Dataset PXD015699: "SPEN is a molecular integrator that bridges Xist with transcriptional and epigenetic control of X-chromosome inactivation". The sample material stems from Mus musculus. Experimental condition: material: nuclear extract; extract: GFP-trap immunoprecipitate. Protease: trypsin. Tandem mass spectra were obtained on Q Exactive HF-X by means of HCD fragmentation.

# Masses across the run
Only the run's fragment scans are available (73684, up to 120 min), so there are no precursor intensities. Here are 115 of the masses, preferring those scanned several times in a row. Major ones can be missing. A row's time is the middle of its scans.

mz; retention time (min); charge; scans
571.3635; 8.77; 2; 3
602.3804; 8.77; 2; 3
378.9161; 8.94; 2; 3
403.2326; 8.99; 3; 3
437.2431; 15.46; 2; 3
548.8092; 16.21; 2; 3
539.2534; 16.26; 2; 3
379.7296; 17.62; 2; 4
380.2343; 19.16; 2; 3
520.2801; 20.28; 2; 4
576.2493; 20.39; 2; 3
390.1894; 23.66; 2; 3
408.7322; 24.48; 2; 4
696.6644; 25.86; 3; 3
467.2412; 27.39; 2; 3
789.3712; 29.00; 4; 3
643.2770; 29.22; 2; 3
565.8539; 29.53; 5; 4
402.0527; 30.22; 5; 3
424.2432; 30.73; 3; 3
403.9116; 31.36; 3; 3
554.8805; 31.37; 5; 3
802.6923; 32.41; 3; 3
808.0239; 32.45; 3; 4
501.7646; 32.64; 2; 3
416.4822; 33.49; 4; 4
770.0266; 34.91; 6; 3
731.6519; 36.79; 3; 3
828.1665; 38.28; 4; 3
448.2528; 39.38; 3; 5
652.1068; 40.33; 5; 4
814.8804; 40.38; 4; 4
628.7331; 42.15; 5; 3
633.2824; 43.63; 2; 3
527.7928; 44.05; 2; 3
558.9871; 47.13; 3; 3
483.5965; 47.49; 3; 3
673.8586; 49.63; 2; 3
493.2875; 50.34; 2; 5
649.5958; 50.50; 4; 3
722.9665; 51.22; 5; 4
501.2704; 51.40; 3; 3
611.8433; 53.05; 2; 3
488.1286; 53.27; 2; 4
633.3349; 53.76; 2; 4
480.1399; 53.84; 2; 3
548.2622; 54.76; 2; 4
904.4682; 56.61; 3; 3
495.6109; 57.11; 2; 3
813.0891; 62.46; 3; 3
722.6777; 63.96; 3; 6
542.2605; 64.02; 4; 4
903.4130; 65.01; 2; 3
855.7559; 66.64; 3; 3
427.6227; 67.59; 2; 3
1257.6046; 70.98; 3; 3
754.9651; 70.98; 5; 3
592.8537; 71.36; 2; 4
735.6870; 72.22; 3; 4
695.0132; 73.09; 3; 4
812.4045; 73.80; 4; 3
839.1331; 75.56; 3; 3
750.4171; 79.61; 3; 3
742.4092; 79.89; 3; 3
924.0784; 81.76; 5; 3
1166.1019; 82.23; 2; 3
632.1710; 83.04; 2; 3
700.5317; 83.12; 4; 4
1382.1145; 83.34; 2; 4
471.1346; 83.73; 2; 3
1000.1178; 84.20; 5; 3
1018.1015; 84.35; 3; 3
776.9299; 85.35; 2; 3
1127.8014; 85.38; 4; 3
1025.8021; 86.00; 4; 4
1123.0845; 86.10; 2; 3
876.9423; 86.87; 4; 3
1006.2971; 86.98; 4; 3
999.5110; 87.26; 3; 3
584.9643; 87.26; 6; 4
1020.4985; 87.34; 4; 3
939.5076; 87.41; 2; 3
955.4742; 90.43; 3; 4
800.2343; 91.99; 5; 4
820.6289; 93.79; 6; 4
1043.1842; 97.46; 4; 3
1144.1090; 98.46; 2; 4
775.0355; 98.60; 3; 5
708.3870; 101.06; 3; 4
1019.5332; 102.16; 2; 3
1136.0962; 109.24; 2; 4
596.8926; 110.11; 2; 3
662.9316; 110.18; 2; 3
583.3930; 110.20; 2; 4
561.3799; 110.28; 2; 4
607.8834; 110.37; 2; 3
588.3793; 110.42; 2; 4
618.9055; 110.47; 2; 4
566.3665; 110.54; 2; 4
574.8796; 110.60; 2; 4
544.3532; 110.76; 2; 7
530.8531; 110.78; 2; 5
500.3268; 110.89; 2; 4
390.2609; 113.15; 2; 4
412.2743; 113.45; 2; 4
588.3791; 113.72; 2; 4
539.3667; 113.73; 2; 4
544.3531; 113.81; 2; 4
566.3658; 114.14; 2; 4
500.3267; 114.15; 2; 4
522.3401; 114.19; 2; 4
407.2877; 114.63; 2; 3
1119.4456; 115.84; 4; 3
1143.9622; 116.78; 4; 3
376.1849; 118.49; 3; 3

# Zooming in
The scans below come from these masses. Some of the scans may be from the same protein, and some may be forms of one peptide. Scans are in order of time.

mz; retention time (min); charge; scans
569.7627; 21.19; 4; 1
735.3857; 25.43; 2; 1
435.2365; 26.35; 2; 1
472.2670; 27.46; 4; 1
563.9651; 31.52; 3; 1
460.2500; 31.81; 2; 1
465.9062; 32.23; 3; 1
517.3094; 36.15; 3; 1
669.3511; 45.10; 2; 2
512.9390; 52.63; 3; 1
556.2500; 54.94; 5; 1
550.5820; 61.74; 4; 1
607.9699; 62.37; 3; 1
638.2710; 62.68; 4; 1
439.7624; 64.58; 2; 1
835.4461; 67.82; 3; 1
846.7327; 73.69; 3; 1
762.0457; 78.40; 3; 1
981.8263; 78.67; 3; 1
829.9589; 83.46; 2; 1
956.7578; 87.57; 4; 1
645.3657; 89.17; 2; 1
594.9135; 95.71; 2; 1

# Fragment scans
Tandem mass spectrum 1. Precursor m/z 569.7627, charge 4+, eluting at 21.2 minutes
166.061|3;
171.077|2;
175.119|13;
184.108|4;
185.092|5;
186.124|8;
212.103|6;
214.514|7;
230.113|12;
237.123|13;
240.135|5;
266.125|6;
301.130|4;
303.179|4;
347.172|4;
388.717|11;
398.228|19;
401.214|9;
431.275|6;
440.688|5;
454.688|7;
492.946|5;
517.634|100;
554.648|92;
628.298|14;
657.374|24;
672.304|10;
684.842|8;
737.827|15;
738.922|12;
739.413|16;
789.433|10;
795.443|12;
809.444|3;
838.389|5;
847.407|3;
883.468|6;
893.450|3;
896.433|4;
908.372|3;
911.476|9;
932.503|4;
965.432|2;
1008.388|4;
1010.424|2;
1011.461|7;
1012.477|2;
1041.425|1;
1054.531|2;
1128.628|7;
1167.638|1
Best candidate: HQEFDNHINSYDHAHKQR 0.90
Source protein: G patch domain-containing protein 8 (Gpatch8, A2A6A1) (or a close relative)
Ions assigned:
| m/z | ion |
|---|---|
| 175.119 | y1 |
| 303.179 | y2 |
| 431.275 | y3 |
| 388.717 | y6^2 |
| 1054.531 | y8 |
| 628.298 | y10^2 |
| 684.842 | y11^2 |
| 266.125 | b2 |
| 908.372 | b7 |
| 454.688 | b7^2 |
Looks chimeric with: GATYGKPVHHGVNQLK, 3+, precursor 569.31. Ions: b3 230.113, b9 911.476, y8 932.503, y10 1128.628

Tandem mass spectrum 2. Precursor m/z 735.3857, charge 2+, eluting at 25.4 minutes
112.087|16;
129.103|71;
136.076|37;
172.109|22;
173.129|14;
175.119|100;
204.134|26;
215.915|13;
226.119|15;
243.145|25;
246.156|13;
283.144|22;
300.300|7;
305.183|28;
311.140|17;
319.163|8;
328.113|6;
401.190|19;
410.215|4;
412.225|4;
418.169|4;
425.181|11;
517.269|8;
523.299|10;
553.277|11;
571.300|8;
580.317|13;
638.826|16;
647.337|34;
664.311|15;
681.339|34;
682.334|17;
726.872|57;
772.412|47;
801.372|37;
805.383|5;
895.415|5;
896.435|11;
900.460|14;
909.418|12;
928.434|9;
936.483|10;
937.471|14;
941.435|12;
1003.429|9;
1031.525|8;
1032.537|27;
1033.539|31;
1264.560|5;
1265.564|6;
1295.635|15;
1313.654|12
Best candidate: YFNKQPYPTRR 0.99
Source protein: Activity-dependent neuroprotector homeobox protein (Adnp, Q9Z103)
Ions assigned:
| m/z | ion |
|---|---|
| 175.119 | y1 |
| 523.299 | y8^2 |
| 580.317 | y9^2 |
| 311.140 | b2 |
| 425.181 | b3 |
| 553.277 | b4 |
| 681.339 | b5 |
| 941.435 | b7 |
| 1295.635 | b10 |
| 772.412 | y6-17 |
| 900.460 | y7-17 |
| 664.311 | b5-17 |
| 283.144 | a2 |
| 726.872 | precursor-17^2 |
| 226.119 | internal-QP |
| 243.145 | internal-NK |
| 112.087 | R-17 immonium |
| 136.076 | Y immonium |

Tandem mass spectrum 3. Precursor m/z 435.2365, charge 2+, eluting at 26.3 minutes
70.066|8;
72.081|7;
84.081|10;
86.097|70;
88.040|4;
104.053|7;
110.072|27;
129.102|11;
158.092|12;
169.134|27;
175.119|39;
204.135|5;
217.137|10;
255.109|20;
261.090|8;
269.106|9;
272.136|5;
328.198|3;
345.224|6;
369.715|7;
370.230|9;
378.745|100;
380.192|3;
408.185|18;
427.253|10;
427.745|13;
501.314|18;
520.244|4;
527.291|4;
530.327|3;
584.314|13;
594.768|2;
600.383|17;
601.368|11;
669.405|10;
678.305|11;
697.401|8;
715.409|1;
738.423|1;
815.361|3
Best candidate: MHAIIER 0.95
Source protein: Splicing factor, suppressor of white-apricot homolog (Sfswap, Q3USH5)
Ions assigned:
| m/z | ion |
|---|---|
| 175.119 | y1 |
| 530.327 | y4 |
| 601.368 | y5 |
| 738.423 | y6 |
| 369.715 | y6^2 |
| 269.106 | b2 |
| 158.092 | y1-17 |
| 427.253 | internal-AIIE |
| 86.097 | L/I immonium |
| 104.053 | M immonium |
| 110.072 | H immonium |

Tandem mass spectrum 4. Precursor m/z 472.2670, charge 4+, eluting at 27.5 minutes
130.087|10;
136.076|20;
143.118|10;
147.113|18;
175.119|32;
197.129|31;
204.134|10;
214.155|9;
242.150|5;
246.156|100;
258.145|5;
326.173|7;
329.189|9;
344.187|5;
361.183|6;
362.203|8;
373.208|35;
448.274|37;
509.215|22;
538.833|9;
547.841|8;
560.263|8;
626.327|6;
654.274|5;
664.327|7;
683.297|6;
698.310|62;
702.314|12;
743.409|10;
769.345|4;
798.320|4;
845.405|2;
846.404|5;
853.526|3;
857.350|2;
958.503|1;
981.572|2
Best candidate: QIIKGRDVIAQSQSGTGK 0.90
Source protein: Eukaryotic initiation factor 4A-III (Eif4a3, Q91VC3)
Ions assigned:
| m/z | ion |
|---|---|
| 147.113 | y1 |
| 204.134 | y2 |
| 362.203 | y4 |
| 664.327 | y7 |
| 242.150 | b2 |
| 547.841 | b10^2 |
| 130.087 | y1-17 |
| 560.263 | y6-17 |
| 845.405 | y9-18 |
| 846.404 | y9-17 |
| 958.503 | y10-18 |
| 538.833 | b10-18^2 |
| 214.155 | a2 |

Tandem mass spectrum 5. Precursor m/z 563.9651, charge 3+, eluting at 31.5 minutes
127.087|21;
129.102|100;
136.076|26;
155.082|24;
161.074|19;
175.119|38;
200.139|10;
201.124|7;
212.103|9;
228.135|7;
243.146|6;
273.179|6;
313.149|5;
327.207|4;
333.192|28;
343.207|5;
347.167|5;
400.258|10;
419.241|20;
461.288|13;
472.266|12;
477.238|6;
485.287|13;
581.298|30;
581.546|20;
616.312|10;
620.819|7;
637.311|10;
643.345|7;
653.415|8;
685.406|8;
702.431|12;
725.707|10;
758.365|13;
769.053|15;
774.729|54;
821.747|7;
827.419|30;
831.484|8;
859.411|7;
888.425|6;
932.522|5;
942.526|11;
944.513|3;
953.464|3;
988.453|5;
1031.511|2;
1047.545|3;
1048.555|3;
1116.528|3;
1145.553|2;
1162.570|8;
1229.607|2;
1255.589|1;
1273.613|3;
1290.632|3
Best candidate: KATVQDDTEQLKWK 0.99
Source protein: Activity-dependent neuroprotector homeobox protein (Adnp, Q9Z103)
Ions assigned:
| m/z | ion |
|---|---|
| 333.192 | y2 |
| 461.288 | y3 |
| 702.431 | y5 |
| 831.484 | y6 |
| 932.522 | y7 |
| 1047.545 | y8 |
| 1162.570 | y9 |
| 1290.632 | y10 |
| 200.139 | b2 |
| 400.258 | b4 |
| 643.345 | b6 |
| 758.365 | b7 |
| 859.411 | b8 |
| 988.453 | b9 |
| 1116.528 | b10 |
| 1229.607 | b11 |
| 129.102 | y1-18 |
| 685.406 | y5-17 |
| 343.207 | y5-17^2 |
| 1145.553 | y9-17 |
| 1273.613 | y10-17 |
| 637.311 | y10-17^2 |
| 1048.555 | y8+i |

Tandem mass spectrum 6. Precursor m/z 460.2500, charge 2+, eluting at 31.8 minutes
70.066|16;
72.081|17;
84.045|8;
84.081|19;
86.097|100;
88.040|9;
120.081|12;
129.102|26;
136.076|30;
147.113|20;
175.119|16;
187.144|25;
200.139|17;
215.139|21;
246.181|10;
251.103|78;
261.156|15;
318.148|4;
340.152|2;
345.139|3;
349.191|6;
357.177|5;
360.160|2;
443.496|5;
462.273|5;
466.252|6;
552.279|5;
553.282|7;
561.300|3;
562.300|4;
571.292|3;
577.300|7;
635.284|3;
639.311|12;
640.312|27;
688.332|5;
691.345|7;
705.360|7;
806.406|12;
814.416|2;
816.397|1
Best candidate: ITQDLMAK 0.99
Source protein: Splicing factor, suppressor of white-apricot homolog (Sfswap, Q3USH5)
Ions assigned:
| m/z | ion |
|---|---|
| 147.113 | y1 |
| 349.191 | y3 |
| 462.273 | y4 |
| 577.300 | y5 |
| 705.360 | y6 |
| 806.406 | y7 |
| 215.139 | b2 |
| 129.102 | y1-18 |
| 200.139 | y2-18 |
| 688.332 | y6-17 |
| 187.144 | a2 |
| 345.139 | internal-TQD |
| 357.177 | internal-QDL |
| 360.160 | internal-DLM |
| 84.045 | Q-17 immonium |
| 84.081 | K-17 immonium |
| 86.097 | L/I immonium |
| 88.040 | D immonium |

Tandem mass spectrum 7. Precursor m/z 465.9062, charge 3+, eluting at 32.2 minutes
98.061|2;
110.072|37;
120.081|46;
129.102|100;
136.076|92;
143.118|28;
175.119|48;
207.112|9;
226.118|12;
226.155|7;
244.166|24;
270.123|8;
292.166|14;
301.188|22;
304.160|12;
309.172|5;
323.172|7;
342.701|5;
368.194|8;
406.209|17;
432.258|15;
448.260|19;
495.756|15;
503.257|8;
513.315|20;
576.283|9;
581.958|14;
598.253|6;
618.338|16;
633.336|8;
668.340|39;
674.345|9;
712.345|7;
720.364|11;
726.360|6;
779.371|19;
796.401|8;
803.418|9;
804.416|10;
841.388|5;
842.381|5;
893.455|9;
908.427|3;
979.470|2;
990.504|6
Best candidate: YKNPPQGYFGPK 0.99
Source protein: G patch domain-containing protein 8 (Gpatch8, A2A6A1)
Ions assigned:
| m/z | ion |
|---|---|
| 244.166 | y2 |
| 301.188 | y3 |
| 448.260 | y4 |
| 668.340 | y6 |
| 796.401 | y7 |
| 893.455 | y8 |
| 990.504 | y9 |
| 495.756 | y9^2 |
| 292.166 | b2 |
| 406.209 | b3 |
| 503.257 | b4 |
| 129.102 | y1-18 |
| 226.155 | y2-18 |
| 779.371 | y7-17 |
| 226.118 | internal-PQ |
| 323.172 | internal-PPQ |
| 120.081 | F immonium |
| 136.076 | Y immonium |

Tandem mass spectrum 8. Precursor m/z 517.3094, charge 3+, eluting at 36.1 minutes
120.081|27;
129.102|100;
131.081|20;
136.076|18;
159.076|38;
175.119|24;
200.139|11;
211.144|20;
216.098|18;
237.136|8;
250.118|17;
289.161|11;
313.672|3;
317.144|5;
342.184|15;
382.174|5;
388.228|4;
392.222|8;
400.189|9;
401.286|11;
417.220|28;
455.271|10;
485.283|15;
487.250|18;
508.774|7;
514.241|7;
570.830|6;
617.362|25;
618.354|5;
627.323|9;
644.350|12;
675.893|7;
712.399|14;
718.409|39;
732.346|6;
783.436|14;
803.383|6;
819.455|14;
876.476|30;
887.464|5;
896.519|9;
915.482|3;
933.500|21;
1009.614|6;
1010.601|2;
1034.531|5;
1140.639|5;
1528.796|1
Best candidate: AKPLMLIAPKPQDK 0.90
Source protein: Activity-dependent neuroprotector homeobox protein (Adnp, Q9Z103)
Ions assigned:
| m/z | ion |
|---|---|
| 487.250 | y4 |
| 712.399 | y6 |
| 783.436 | y7 |
| 392.222 | y7^2 |
| 896.519 | y8 |
| 1140.639 | y10 |
| 570.830 | y10^2 |
| 675.893 | y12^2 |
| 200.139 | b2 |
| 129.102 | y1-18 |
Looks chimeric with: TGGTTTDLLR, 2+, precursor 517.78. Ions: b2 159.076, y1 175.119, b3 216.098, b4 317.144, y3 401.286, y5 617.362, y6 718.409, y7 819.455, y8 876.476, y9 933.500

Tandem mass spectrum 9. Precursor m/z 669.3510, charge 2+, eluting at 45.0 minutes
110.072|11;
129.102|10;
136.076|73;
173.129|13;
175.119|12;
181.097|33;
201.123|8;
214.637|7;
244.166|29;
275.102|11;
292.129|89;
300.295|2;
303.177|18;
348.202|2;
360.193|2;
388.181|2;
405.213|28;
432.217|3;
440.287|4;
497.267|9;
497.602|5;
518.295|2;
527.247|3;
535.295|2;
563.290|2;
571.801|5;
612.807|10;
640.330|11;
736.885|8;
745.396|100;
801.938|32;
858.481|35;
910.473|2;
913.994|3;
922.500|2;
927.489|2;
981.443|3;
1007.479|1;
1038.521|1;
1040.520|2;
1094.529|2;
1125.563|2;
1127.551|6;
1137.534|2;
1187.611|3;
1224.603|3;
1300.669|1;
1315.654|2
Best candidate: IPSDNLEEPVPK 0.90
Source protein: Activity-dependent neuroprotector homeobox protein (Adnp, Q9Z103)
Ions assigned:
| m/z | ion |
|---|---|
| 244.166 | y2 |
| 440.287 | y4 |
| 1040.520 | y9 |
| 1127.551 | y10 |
| 1224.603 | y11 |
| 612.807 | y11^2 |
| 527.247 | b5 |
| 640.330 | b6 |
| 1094.529 | b10 |
| 129.102 | y1-18 |

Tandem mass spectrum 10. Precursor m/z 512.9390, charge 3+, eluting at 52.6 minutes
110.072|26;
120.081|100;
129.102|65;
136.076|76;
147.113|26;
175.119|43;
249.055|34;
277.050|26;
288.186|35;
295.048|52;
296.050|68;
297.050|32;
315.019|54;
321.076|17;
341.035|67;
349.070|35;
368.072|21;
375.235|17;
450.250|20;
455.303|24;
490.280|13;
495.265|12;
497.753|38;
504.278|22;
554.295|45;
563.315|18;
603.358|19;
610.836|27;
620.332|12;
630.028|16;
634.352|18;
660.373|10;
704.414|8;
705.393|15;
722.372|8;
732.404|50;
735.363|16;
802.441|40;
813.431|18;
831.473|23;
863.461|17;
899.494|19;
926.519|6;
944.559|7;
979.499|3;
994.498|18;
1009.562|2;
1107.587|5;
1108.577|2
Best candidate: EGPSLGPPPAASTLSR 0.90
Source protein: E3 ubiquitin-protein ligase BRE1B (Rnf40, Q3U319)
Ions assigned:
| m/z | ion |
|---|---|
| 175.119 | y1 |
| 375.235 | y3 |
| 563.315 | y5 |
| 634.352 | y6 |
| 705.393 | y7 |
| 802.441 | y8 |
| 899.494 | y9 |
| 450.250 | y9^2 |
| 735.363 | b8 |

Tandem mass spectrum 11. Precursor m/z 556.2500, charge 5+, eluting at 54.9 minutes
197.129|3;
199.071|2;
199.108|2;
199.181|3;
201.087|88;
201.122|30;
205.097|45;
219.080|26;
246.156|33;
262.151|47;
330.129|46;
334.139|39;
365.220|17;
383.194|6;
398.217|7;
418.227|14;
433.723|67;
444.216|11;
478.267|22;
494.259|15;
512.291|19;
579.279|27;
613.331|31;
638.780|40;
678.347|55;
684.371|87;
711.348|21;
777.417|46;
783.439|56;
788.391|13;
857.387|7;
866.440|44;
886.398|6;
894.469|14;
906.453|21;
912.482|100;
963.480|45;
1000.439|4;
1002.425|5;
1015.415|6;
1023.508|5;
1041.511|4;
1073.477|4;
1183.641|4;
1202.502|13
Best candidate: VKHEMDFDAEWLFENHDEKDSR 0.90
Source protein: Activity-dependent neuroprotector homeobox protein (Adnp, Q9Z103)
Ions assigned:
| m/z | ion |
|---|---|
| 262.151 | y2 |
| 886.398 | y7 |
| 1000.439 | y8 |
| 638.780 | y10^2 |
| 444.216 | b7^2 |
| 1002.425 | b8 |
| 1073.477 | b9 |
| 1202.502 | b10 |
Looks chimeric with: AEEVATFFAK, 2+, precursor 556.78. Ions: b2 201.087, b3 330.129, y3 365.220, y5 613.331, y6 684.371, y7 783.439, y8 912.482

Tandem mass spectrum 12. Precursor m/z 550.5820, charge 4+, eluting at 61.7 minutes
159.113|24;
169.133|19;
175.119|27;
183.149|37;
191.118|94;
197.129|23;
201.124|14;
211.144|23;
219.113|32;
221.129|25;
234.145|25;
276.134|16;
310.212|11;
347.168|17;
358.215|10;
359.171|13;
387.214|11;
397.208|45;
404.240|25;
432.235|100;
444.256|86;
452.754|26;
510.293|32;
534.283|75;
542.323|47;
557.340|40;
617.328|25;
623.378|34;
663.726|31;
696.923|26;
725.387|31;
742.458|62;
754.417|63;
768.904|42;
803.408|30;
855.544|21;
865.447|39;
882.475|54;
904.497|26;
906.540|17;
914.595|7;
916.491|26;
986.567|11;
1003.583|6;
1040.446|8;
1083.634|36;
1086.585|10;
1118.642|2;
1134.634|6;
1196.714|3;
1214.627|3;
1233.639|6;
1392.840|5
Best candidate: LPPSLGNKPVLPMIGKLPATR 0.99
Source protein: G patch domain-containing protein 8 (Gpatch8, A2A6A1)
Ions assigned:
| m/z | ion |
|---|---|
| 175.119 | y1 |
| 444.256 | y4 |
| 557.340 | y5 |
| 742.458 | y7 |
| 855.544 | y8 |
| 1083.634 | y10 |
| 542.323 | y10^2 |
| 1196.714 | y11 |
| 1392.840 | y13 |
| 696.923 | y13^2 |
| 663.726 | y19^3 |
| 211.144 | b2 |
| 404.240 | b8^2 |
| 183.149 | a2 |
| 310.212 | internal-PVL |
Looks chimeric with: AFQMLLYSK, 2+, precursor 550.79. Ions: b2 219.113, y2 234.145, y3 397.208, y4 510.293, y5 623.378, y6 754.417, y7 882.475

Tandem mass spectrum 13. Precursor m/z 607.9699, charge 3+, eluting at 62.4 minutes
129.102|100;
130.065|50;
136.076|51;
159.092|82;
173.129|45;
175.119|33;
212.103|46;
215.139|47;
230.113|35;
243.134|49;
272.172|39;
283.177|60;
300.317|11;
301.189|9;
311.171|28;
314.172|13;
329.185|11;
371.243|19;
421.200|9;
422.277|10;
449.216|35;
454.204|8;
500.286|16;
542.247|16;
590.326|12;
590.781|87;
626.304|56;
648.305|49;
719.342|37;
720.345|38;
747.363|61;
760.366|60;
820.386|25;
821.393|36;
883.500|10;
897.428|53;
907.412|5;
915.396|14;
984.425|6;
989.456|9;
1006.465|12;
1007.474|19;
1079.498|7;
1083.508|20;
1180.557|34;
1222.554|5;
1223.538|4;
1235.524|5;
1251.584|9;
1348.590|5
Best candidate: AGTVLEAPWHEMEVPR 0.99
Source protein: Ankyrin repeat domain-containing protein 11 (Ankrd11, B7ZWM7)
Ions assigned:
| m/z | ion |
|---|---|
| 175.119 | y1 |
| 272.172 | y2 |
| 371.243 | y3 |
| 500.286 | y4 |
| 760.366 | y6 |
| 897.428 | y7 |
| 449.216 | y7^2 |
| 1083.508 | y8 |
| 542.247 | y8^2 |
| 1180.557 | y9 |
| 590.781 | y9^2 |
| 1251.584 | y10 |
| 626.304 | y10^2 |
| 747.363 | y12^2 |
| 230.113 | b3 |
| 329.185 | b4 |
| 212.103 | b3-18 |
| 311.171 | b4-18 |
| 301.189 | a4 |
| 215.139 | internal-LE-28 |
| 243.134 | internal-LE |
| 314.172 | internal-LEA |
| 421.200 | internal-PWH |
| 159.092 | W immonium |

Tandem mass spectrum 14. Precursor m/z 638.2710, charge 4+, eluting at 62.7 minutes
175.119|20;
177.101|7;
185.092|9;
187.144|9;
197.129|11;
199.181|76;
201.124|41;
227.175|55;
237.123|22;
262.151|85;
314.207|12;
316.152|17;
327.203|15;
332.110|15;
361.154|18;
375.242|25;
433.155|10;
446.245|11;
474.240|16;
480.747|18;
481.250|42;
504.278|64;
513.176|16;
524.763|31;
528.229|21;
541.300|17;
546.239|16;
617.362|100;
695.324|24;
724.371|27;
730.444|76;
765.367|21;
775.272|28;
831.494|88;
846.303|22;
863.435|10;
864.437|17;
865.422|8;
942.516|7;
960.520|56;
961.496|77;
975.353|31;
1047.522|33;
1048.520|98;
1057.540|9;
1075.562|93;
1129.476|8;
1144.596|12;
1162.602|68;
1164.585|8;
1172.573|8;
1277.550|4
Relative to scan 11, this peptide measures about 227.16 Da lighter. The peaks in common include scan 11's y2. Moved by the same mass: scan 11's b8 to 775.272 (b6 here), b9 to 846.303 (b7 here), b10 to 975.353 (b8 here).
Best candidate: HEMDFDAEWLFENHDEKDSR 0.90
Source protein: Activity-dependent neuroprotector homeobox protein (Adnp, Q9Z103)
Ions assigned:
| m/z | ion |
|---|---|
| 175.119 | y1 |
| 262.151 | y2 |
| 695.324 | y11^2 |
| 513.176 | b4 |
| 775.272 | b6 |
| 846.303 | b7 |
| 975.353 | b8 |

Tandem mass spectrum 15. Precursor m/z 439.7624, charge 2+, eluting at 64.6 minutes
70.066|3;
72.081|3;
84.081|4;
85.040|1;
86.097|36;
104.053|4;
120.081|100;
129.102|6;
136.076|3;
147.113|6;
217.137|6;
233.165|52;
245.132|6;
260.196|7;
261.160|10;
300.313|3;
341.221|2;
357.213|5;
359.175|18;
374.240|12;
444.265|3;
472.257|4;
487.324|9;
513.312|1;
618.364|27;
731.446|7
Best candidate: FLMINLK 0.99
Source protein: F-box only protein 15 (Fbxo15, Q9QZN0)
Ions assigned:
| m/z | ion |
|---|---|
| 147.113 | y1 |
| 260.196 | y2 |
| 374.240 | y3 |
| 487.324 | y4 |
| 618.364 | y5 |
| 731.446 | y6 |
| 261.160 | b2 |
| 129.102 | y1-18 |
| 357.213 | y3-17 |
| 233.165 | a2 |
| 217.137 | internal-LM-28 |
| 245.132 | internal-LM |
| 341.221 | internal-INL |
| 359.175 | internal-MIN |
| 472.257 | internal-LMIN |
| 84.081 | K-17 immonium |
| 86.097 | L/I immonium |
| 104.053 | M immonium |
| 120.081 | F immonium |

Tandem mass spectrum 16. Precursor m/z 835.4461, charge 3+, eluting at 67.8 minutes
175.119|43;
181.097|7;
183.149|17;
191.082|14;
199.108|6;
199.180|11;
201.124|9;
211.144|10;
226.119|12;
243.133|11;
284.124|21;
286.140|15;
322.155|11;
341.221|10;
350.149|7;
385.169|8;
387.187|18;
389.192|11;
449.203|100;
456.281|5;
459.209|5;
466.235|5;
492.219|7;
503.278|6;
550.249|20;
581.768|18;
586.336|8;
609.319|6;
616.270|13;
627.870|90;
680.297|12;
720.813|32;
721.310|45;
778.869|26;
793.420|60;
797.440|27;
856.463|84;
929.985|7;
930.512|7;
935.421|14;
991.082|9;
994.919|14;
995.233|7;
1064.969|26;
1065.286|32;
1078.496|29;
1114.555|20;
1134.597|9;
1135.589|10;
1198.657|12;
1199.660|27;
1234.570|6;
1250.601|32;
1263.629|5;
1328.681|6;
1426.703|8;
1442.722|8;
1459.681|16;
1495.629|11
Best candidate: DVIPRPDPGTSDLREPLPVQFR 0.60
Source protein: E3 ubiquitin-protein ligase BRE1B (Rnf40, Q3U319), if the peptide is right
Ions assigned:
| m/z | ion |
|---|---|
| 175.119 | y1 |
| 627.870 | y10^2 |
| 856.463 | y15^2 |
| 793.420 | b7 |
| 1250.601 | b12 |
| 929.985 | b17^2 |

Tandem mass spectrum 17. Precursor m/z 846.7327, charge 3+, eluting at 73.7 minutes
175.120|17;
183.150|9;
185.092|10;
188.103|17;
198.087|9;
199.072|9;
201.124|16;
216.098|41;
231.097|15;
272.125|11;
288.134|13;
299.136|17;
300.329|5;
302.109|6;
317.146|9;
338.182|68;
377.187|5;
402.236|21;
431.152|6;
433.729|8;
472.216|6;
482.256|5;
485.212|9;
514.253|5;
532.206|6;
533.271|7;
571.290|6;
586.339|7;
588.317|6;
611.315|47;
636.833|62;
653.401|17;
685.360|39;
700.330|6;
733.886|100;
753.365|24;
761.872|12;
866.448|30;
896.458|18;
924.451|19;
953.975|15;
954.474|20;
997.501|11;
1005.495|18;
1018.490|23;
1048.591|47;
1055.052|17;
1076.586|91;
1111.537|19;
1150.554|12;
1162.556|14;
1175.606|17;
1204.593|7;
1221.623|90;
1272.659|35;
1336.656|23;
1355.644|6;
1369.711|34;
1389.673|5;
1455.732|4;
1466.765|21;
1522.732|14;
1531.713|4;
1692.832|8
Best candidate: NTTWEDVGLWDPSLTKNQDYR 0.99
Source protein: Activity-dependent neuroprotector homeobox protein (Adnp, Q9Z103)
Ions assigned:
| m/z | ion |
|---|---|
| 175.120 | y1 |
| 338.182 | y2 |
| 924.451 | y7 |
| 1221.623 | y10 |
| 611.315 | y10^2 |
| 1336.656 | y11 |
| 1522.732 | y12 |
| 761.872 | y12^2 |
| 1692.832 | y14 |
| 896.458 | y15^2 |
| 953.975 | y16^2 |
| 1018.490 | y17^2 |
| 1111.537 | y18^2 |
| 216.098 | b2 |
| 317.146 | b3 |
| 1204.593 | y10-17 |
| 753.365 | y12-17^2 |
| 198.087 | b2-18 |
| 199.072 | b2-17 |
| 299.136 | b3-18 |
| 485.212 | b4-18 |
| 188.103 | a2 |
| 272.125 | internal-DVG |
| 472.216 | internal-GLWD |
| 532.206 | internal-TWED |
| 954.474 | y16^2+i |

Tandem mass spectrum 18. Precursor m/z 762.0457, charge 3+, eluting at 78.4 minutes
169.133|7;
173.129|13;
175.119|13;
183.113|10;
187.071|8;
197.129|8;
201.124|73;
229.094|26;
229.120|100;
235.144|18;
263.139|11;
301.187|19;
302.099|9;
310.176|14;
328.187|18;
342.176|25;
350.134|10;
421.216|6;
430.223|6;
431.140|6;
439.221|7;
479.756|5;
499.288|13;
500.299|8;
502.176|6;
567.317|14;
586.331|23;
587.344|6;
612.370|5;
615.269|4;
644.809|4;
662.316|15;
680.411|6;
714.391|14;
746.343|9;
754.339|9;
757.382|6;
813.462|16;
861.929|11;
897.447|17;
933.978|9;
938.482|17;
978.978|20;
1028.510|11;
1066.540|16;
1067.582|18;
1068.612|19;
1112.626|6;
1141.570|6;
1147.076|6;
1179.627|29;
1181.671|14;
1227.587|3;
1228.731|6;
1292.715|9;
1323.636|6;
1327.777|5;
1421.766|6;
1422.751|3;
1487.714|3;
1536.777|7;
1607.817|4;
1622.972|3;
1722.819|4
Best candidate: VEVYADADEILQEEIKEYK 0.99
Source protein: E3 ubiquitin-protein ligase BRE1B (Rnf40, Q3U319)
Ions assigned:
| m/z | ion |
|---|---|
| 310.176 | y2 |
| 439.221 | y3 |
| 567.317 | y4 |
| 938.482 | y7 |
| 1066.540 | y8 |
| 1179.627 | y9 |
| 1292.715 | y10 |
| 1421.766 | y11 |
| 1536.777 | y12 |
| 1607.817 | y13 |
| 1722.819 | y14 |
| 861.929 | y14^2 |
| 897.447 | y15^2 |
| 978.978 | y16^2 |
| 1028.510 | y17^2 |
| 229.120 | b2 |
| 328.187 | b3 |
| 421.216 | y3-18 |
| 201.124 | a2 |
| 187.071 | internal-AD |
| 235.144 | internal-VY-28 |
| 263.139 | internal-VY |
| 302.099 | internal-DAD |
| 350.134 | internal-YAD |
| 431.140 | internal-DADE |
Looks chimeric with: NNLLGLEGVLPTPGK, 2+, precursor 761.44. Ions: b2 229.094, y3 301.187, b3 342.176, y5 499.288, y6 612.370

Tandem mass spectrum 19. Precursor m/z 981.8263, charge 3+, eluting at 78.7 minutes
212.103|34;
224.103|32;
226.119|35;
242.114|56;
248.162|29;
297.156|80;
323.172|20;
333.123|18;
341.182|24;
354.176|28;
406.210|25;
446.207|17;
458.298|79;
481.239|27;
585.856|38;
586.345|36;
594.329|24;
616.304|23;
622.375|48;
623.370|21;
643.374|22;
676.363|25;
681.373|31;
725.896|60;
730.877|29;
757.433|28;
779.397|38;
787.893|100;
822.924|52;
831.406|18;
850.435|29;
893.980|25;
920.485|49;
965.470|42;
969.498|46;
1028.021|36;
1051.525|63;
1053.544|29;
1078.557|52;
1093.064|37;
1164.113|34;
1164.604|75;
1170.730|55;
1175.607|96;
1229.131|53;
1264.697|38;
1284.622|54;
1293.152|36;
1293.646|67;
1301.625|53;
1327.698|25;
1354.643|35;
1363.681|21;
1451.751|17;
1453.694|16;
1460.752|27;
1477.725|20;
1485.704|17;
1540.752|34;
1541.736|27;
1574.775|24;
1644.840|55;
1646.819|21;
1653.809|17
Best candidate: ATSVEETATSLSLLSVWDKEDGYWKK 0.90
Source protein: F-box only protein 15 (Fbxo15, Q9QZN0)
Ions assigned:
| m/z | ion |
|---|---|
| 681.373 | y5 |
| 1053.544 | y8 |
| 1354.643 | y10 |
| 1453.694 | y11 |
| 1540.752 | y12 |
| 1653.809 | y13 |
| 1164.113 | y20^2 |
| 1293.152 | y22^2 |
| 1284.622 | y22-17^2 |
| 242.114 | b3-18 |
| 341.182 | b4-18 |
| 1293.646 | y22^2+i |

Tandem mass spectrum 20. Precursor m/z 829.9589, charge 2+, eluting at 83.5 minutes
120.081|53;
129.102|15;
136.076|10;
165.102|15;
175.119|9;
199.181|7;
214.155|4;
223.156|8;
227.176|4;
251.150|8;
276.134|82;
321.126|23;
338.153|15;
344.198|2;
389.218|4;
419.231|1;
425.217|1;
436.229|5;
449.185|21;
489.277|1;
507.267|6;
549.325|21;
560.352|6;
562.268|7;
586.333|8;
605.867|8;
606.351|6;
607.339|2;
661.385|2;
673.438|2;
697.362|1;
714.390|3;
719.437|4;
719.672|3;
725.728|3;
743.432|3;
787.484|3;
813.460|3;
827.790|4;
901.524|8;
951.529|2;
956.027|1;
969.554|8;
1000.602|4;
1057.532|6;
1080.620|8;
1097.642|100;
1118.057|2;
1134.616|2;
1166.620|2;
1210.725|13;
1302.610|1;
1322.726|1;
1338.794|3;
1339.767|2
Best candidate: [Acetyl]-MFQLPVNNLGSLRK 0.99
Source protein: Activity-dependent neuroprotector homeobox protein (Adnp, Q9Z103)
Ions assigned:
| m/z | ion |
|---|---|
| 560.352 | y5 |
| 673.438 | y6 |
| 787.484 | y7 |
| 901.524 | y8 |
| 1000.602 | y9 |
| 1097.642 | y10 |
| 549.325 | y10^2 |
| 1210.725 | y11 |
| 605.867 | y11^2 |
| 1338.794 | y12 |
| 743.432 | y13^2 |
| 321.126 | b2 |
| 449.185 | b3 |
| 562.268 | b4 |
| 129.102 | y1-18 |
| 1080.620 | y10-17 |
| 661.385 | y12-17^2 |
| 276.134 | internal-FQ |
| 389.218 | internal-FQL |
| 425.217 | internal-PVNN |
| 120.081 | F immonium |

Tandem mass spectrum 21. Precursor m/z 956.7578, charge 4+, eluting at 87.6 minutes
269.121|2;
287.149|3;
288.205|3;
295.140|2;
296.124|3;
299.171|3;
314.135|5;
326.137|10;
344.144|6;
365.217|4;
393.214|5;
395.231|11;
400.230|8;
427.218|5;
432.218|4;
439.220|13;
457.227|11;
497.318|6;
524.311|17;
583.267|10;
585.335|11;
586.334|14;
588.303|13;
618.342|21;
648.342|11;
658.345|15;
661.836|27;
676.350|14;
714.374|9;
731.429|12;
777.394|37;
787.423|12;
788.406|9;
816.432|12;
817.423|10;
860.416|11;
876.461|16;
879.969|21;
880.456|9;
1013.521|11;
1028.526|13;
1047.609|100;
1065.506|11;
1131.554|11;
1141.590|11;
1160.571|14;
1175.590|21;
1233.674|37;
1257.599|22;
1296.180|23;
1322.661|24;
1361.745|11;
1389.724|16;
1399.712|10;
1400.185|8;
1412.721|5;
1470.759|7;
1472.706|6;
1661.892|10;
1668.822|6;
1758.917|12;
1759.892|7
Best candidate: AGQGPKHPTGPFFPVLSKDESTALQWPSELLIFTK 0.90
Source protein: G patch domain-containing protein 8 (Gpatch8, A2A6A1)
Ions assigned:
| m/z | ion |
|---|---|
| 395.231 | y3 |
| 1047.609 | y9 |
| 524.311 | y9^2 |
| 1233.674 | y10 |
| 1361.745 | y11 |
| 676.350 | b7 |
| 1028.526 | b11 |
| 1175.590 | b12 |
| 588.303 | b12^2 |
| 1322.661 | b13 |
| 661.836 | b13^2 |
| 816.432 | b16^2 |
| 1296.180 | b25^2 |
| 1389.724 | y24-18^2 |
| 658.345 | b7-18 |
| 457.227 | b10-18^2 |
| 1131.554 | b22-17^2 |
| 1472.706 | b28-17^2 |
| 296.124 | internal-PSE-18 |
| 314.135 | internal-PSE |
| 427.218 | internal-PSEL |

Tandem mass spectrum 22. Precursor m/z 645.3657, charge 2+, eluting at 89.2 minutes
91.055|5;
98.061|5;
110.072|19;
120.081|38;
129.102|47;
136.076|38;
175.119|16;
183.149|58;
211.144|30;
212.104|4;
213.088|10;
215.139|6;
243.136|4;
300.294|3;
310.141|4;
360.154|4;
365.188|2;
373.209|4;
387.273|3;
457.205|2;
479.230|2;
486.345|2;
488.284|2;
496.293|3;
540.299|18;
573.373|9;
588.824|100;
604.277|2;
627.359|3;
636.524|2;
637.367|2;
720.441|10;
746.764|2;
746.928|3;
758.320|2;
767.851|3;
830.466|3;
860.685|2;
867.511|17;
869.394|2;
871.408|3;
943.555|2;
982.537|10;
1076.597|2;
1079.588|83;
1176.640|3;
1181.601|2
Best candidate: LPPDFFSVLVR 0.99
Source protein: GATOR2 complex protein WDR24 (Wdr24, Q8CFJ9)
Ions assigned:
| m/z | ion |
|---|---|
| 175.119 | y1 |
| 387.273 | y3 |
| 486.345 | y4 |
| 573.373 | y5 |
| 720.441 | y6 |
| 867.511 | y7 |
| 982.537 | y8 |
| 1079.588 | y9 |
| 540.299 | y9^2 |
| 1176.640 | y10 |
| 588.824 | y10^2 |
| 211.144 | b2 |
| 183.149 | a2 |
| 213.088 | internal-PD |
| 310.141 | internal-PPD |
| 360.154 | internal-PDF |
| 604.277 | internal-PPDFF |
| 120.081 | F immonium |

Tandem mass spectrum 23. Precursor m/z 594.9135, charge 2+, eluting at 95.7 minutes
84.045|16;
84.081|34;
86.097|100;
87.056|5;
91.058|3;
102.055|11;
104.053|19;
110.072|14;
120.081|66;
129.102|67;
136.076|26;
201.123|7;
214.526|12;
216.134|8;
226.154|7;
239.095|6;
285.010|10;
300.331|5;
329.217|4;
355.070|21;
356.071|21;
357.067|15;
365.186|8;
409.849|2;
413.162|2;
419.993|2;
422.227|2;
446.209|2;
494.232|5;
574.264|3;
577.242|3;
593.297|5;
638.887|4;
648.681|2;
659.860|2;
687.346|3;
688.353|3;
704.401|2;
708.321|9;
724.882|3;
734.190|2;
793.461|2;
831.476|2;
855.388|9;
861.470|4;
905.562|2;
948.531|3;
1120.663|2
Best candidate: unassigned

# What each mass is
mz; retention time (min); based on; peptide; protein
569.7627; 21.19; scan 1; HQEFDNHINSYDHAHKQR; Gpatch8 (or a close relative)
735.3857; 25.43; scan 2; YFNKQPYPTRR; Adnp
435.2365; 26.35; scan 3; MHAIIER; Sfswap
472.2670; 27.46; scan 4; QIIKGRDVIAQSQSGTGK; Eif4a3
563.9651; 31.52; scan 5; KATVQDDTEQLKWK; Adnp
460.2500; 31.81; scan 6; ITQDLMAK; Sfswap
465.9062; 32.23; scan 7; YKNPPQGYFGPK; Gpatch8
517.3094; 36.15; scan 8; AKPLMLIAPKPQDK; Adnp
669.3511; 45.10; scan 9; IPSDNLEEPVPK; Adnp
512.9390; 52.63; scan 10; EGPSLGPPPAASTLSR; Rnf40
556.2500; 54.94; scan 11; VKHEMDFDAEWLFENHDEKDSR; Adnp
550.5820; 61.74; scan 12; LPPSLGNKPVLPMIGKLPATR; Gpatch8
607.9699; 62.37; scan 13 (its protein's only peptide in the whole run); AGTVLEAPWHEMEVPR; Ankrd11 (rests on one peptide)
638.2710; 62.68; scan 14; HEMDFDAEWLFENHDEKDSR; Adnp
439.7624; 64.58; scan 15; FLMINLK; Fbxo15
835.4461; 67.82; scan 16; DVIPRPDPGTSDLREPLPVQFR (uncertain); Rnf40, if the peptide is right
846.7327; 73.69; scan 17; NTTWEDVGLWDPSLTKNQDYR; Adnp
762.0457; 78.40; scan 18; VEVYADADEILQEEIKEYK; Rnf40
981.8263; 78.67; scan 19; ATSVEETATSLSLLSVWDKEDGYWKK; Fbxo15
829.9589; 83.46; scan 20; [Acetyl]-MFQLPVNNLGSLRK; Adnp
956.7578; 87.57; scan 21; AGQGPKHPTGPFFPVLSKDESTALQWPSELLIFTK; Gpatch8
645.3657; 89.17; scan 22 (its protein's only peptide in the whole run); LPPDFFSVLVR; Wdr24 (rests on one peptide)
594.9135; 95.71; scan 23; unknown; -

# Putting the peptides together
- Scans 1, 7, 12 and 21: 4 peptides of G patch domain-containing protein 8 (Gpatch8, A2A6A1). These scans cover residues 148-165, 522-556 and 1127-1159 of its 1505 residues. 1 of the peptides could also come from a close relative.
- Scans 2, 5, 8, 9, 11, 14, 17 and 20: 8 peptides of Activity-dependent neuroprotector homeobox protein (Adnp, Q9Z103). These scans cover residues 1-14, 50-70, 265-278, 773-783, 833-854, 902-913 and 1022-1035 of its 1108 residues.
- Scans 3 and 6: 2 peptides of Splicing factor, suppressor of white-apricot homolog (Sfswap, Q3USH5). These scans cover residues 208-214 and 922-929 of its 945 residues.
- Scans 10 and 18: 2 peptides of E3 ubiquitin-protein ligase BRE1B (Rnf40, Q3U319). These scans cover residues 618-633 and 925-943 of its 1001 residues. Scan 16 may belong here too.
- Scans 15 and 19: 2 peptides of F-box only protein 15 (Fbxo15, Q9QZN0). These scans cover residues 55-80 and 317-323 of its 433 residues.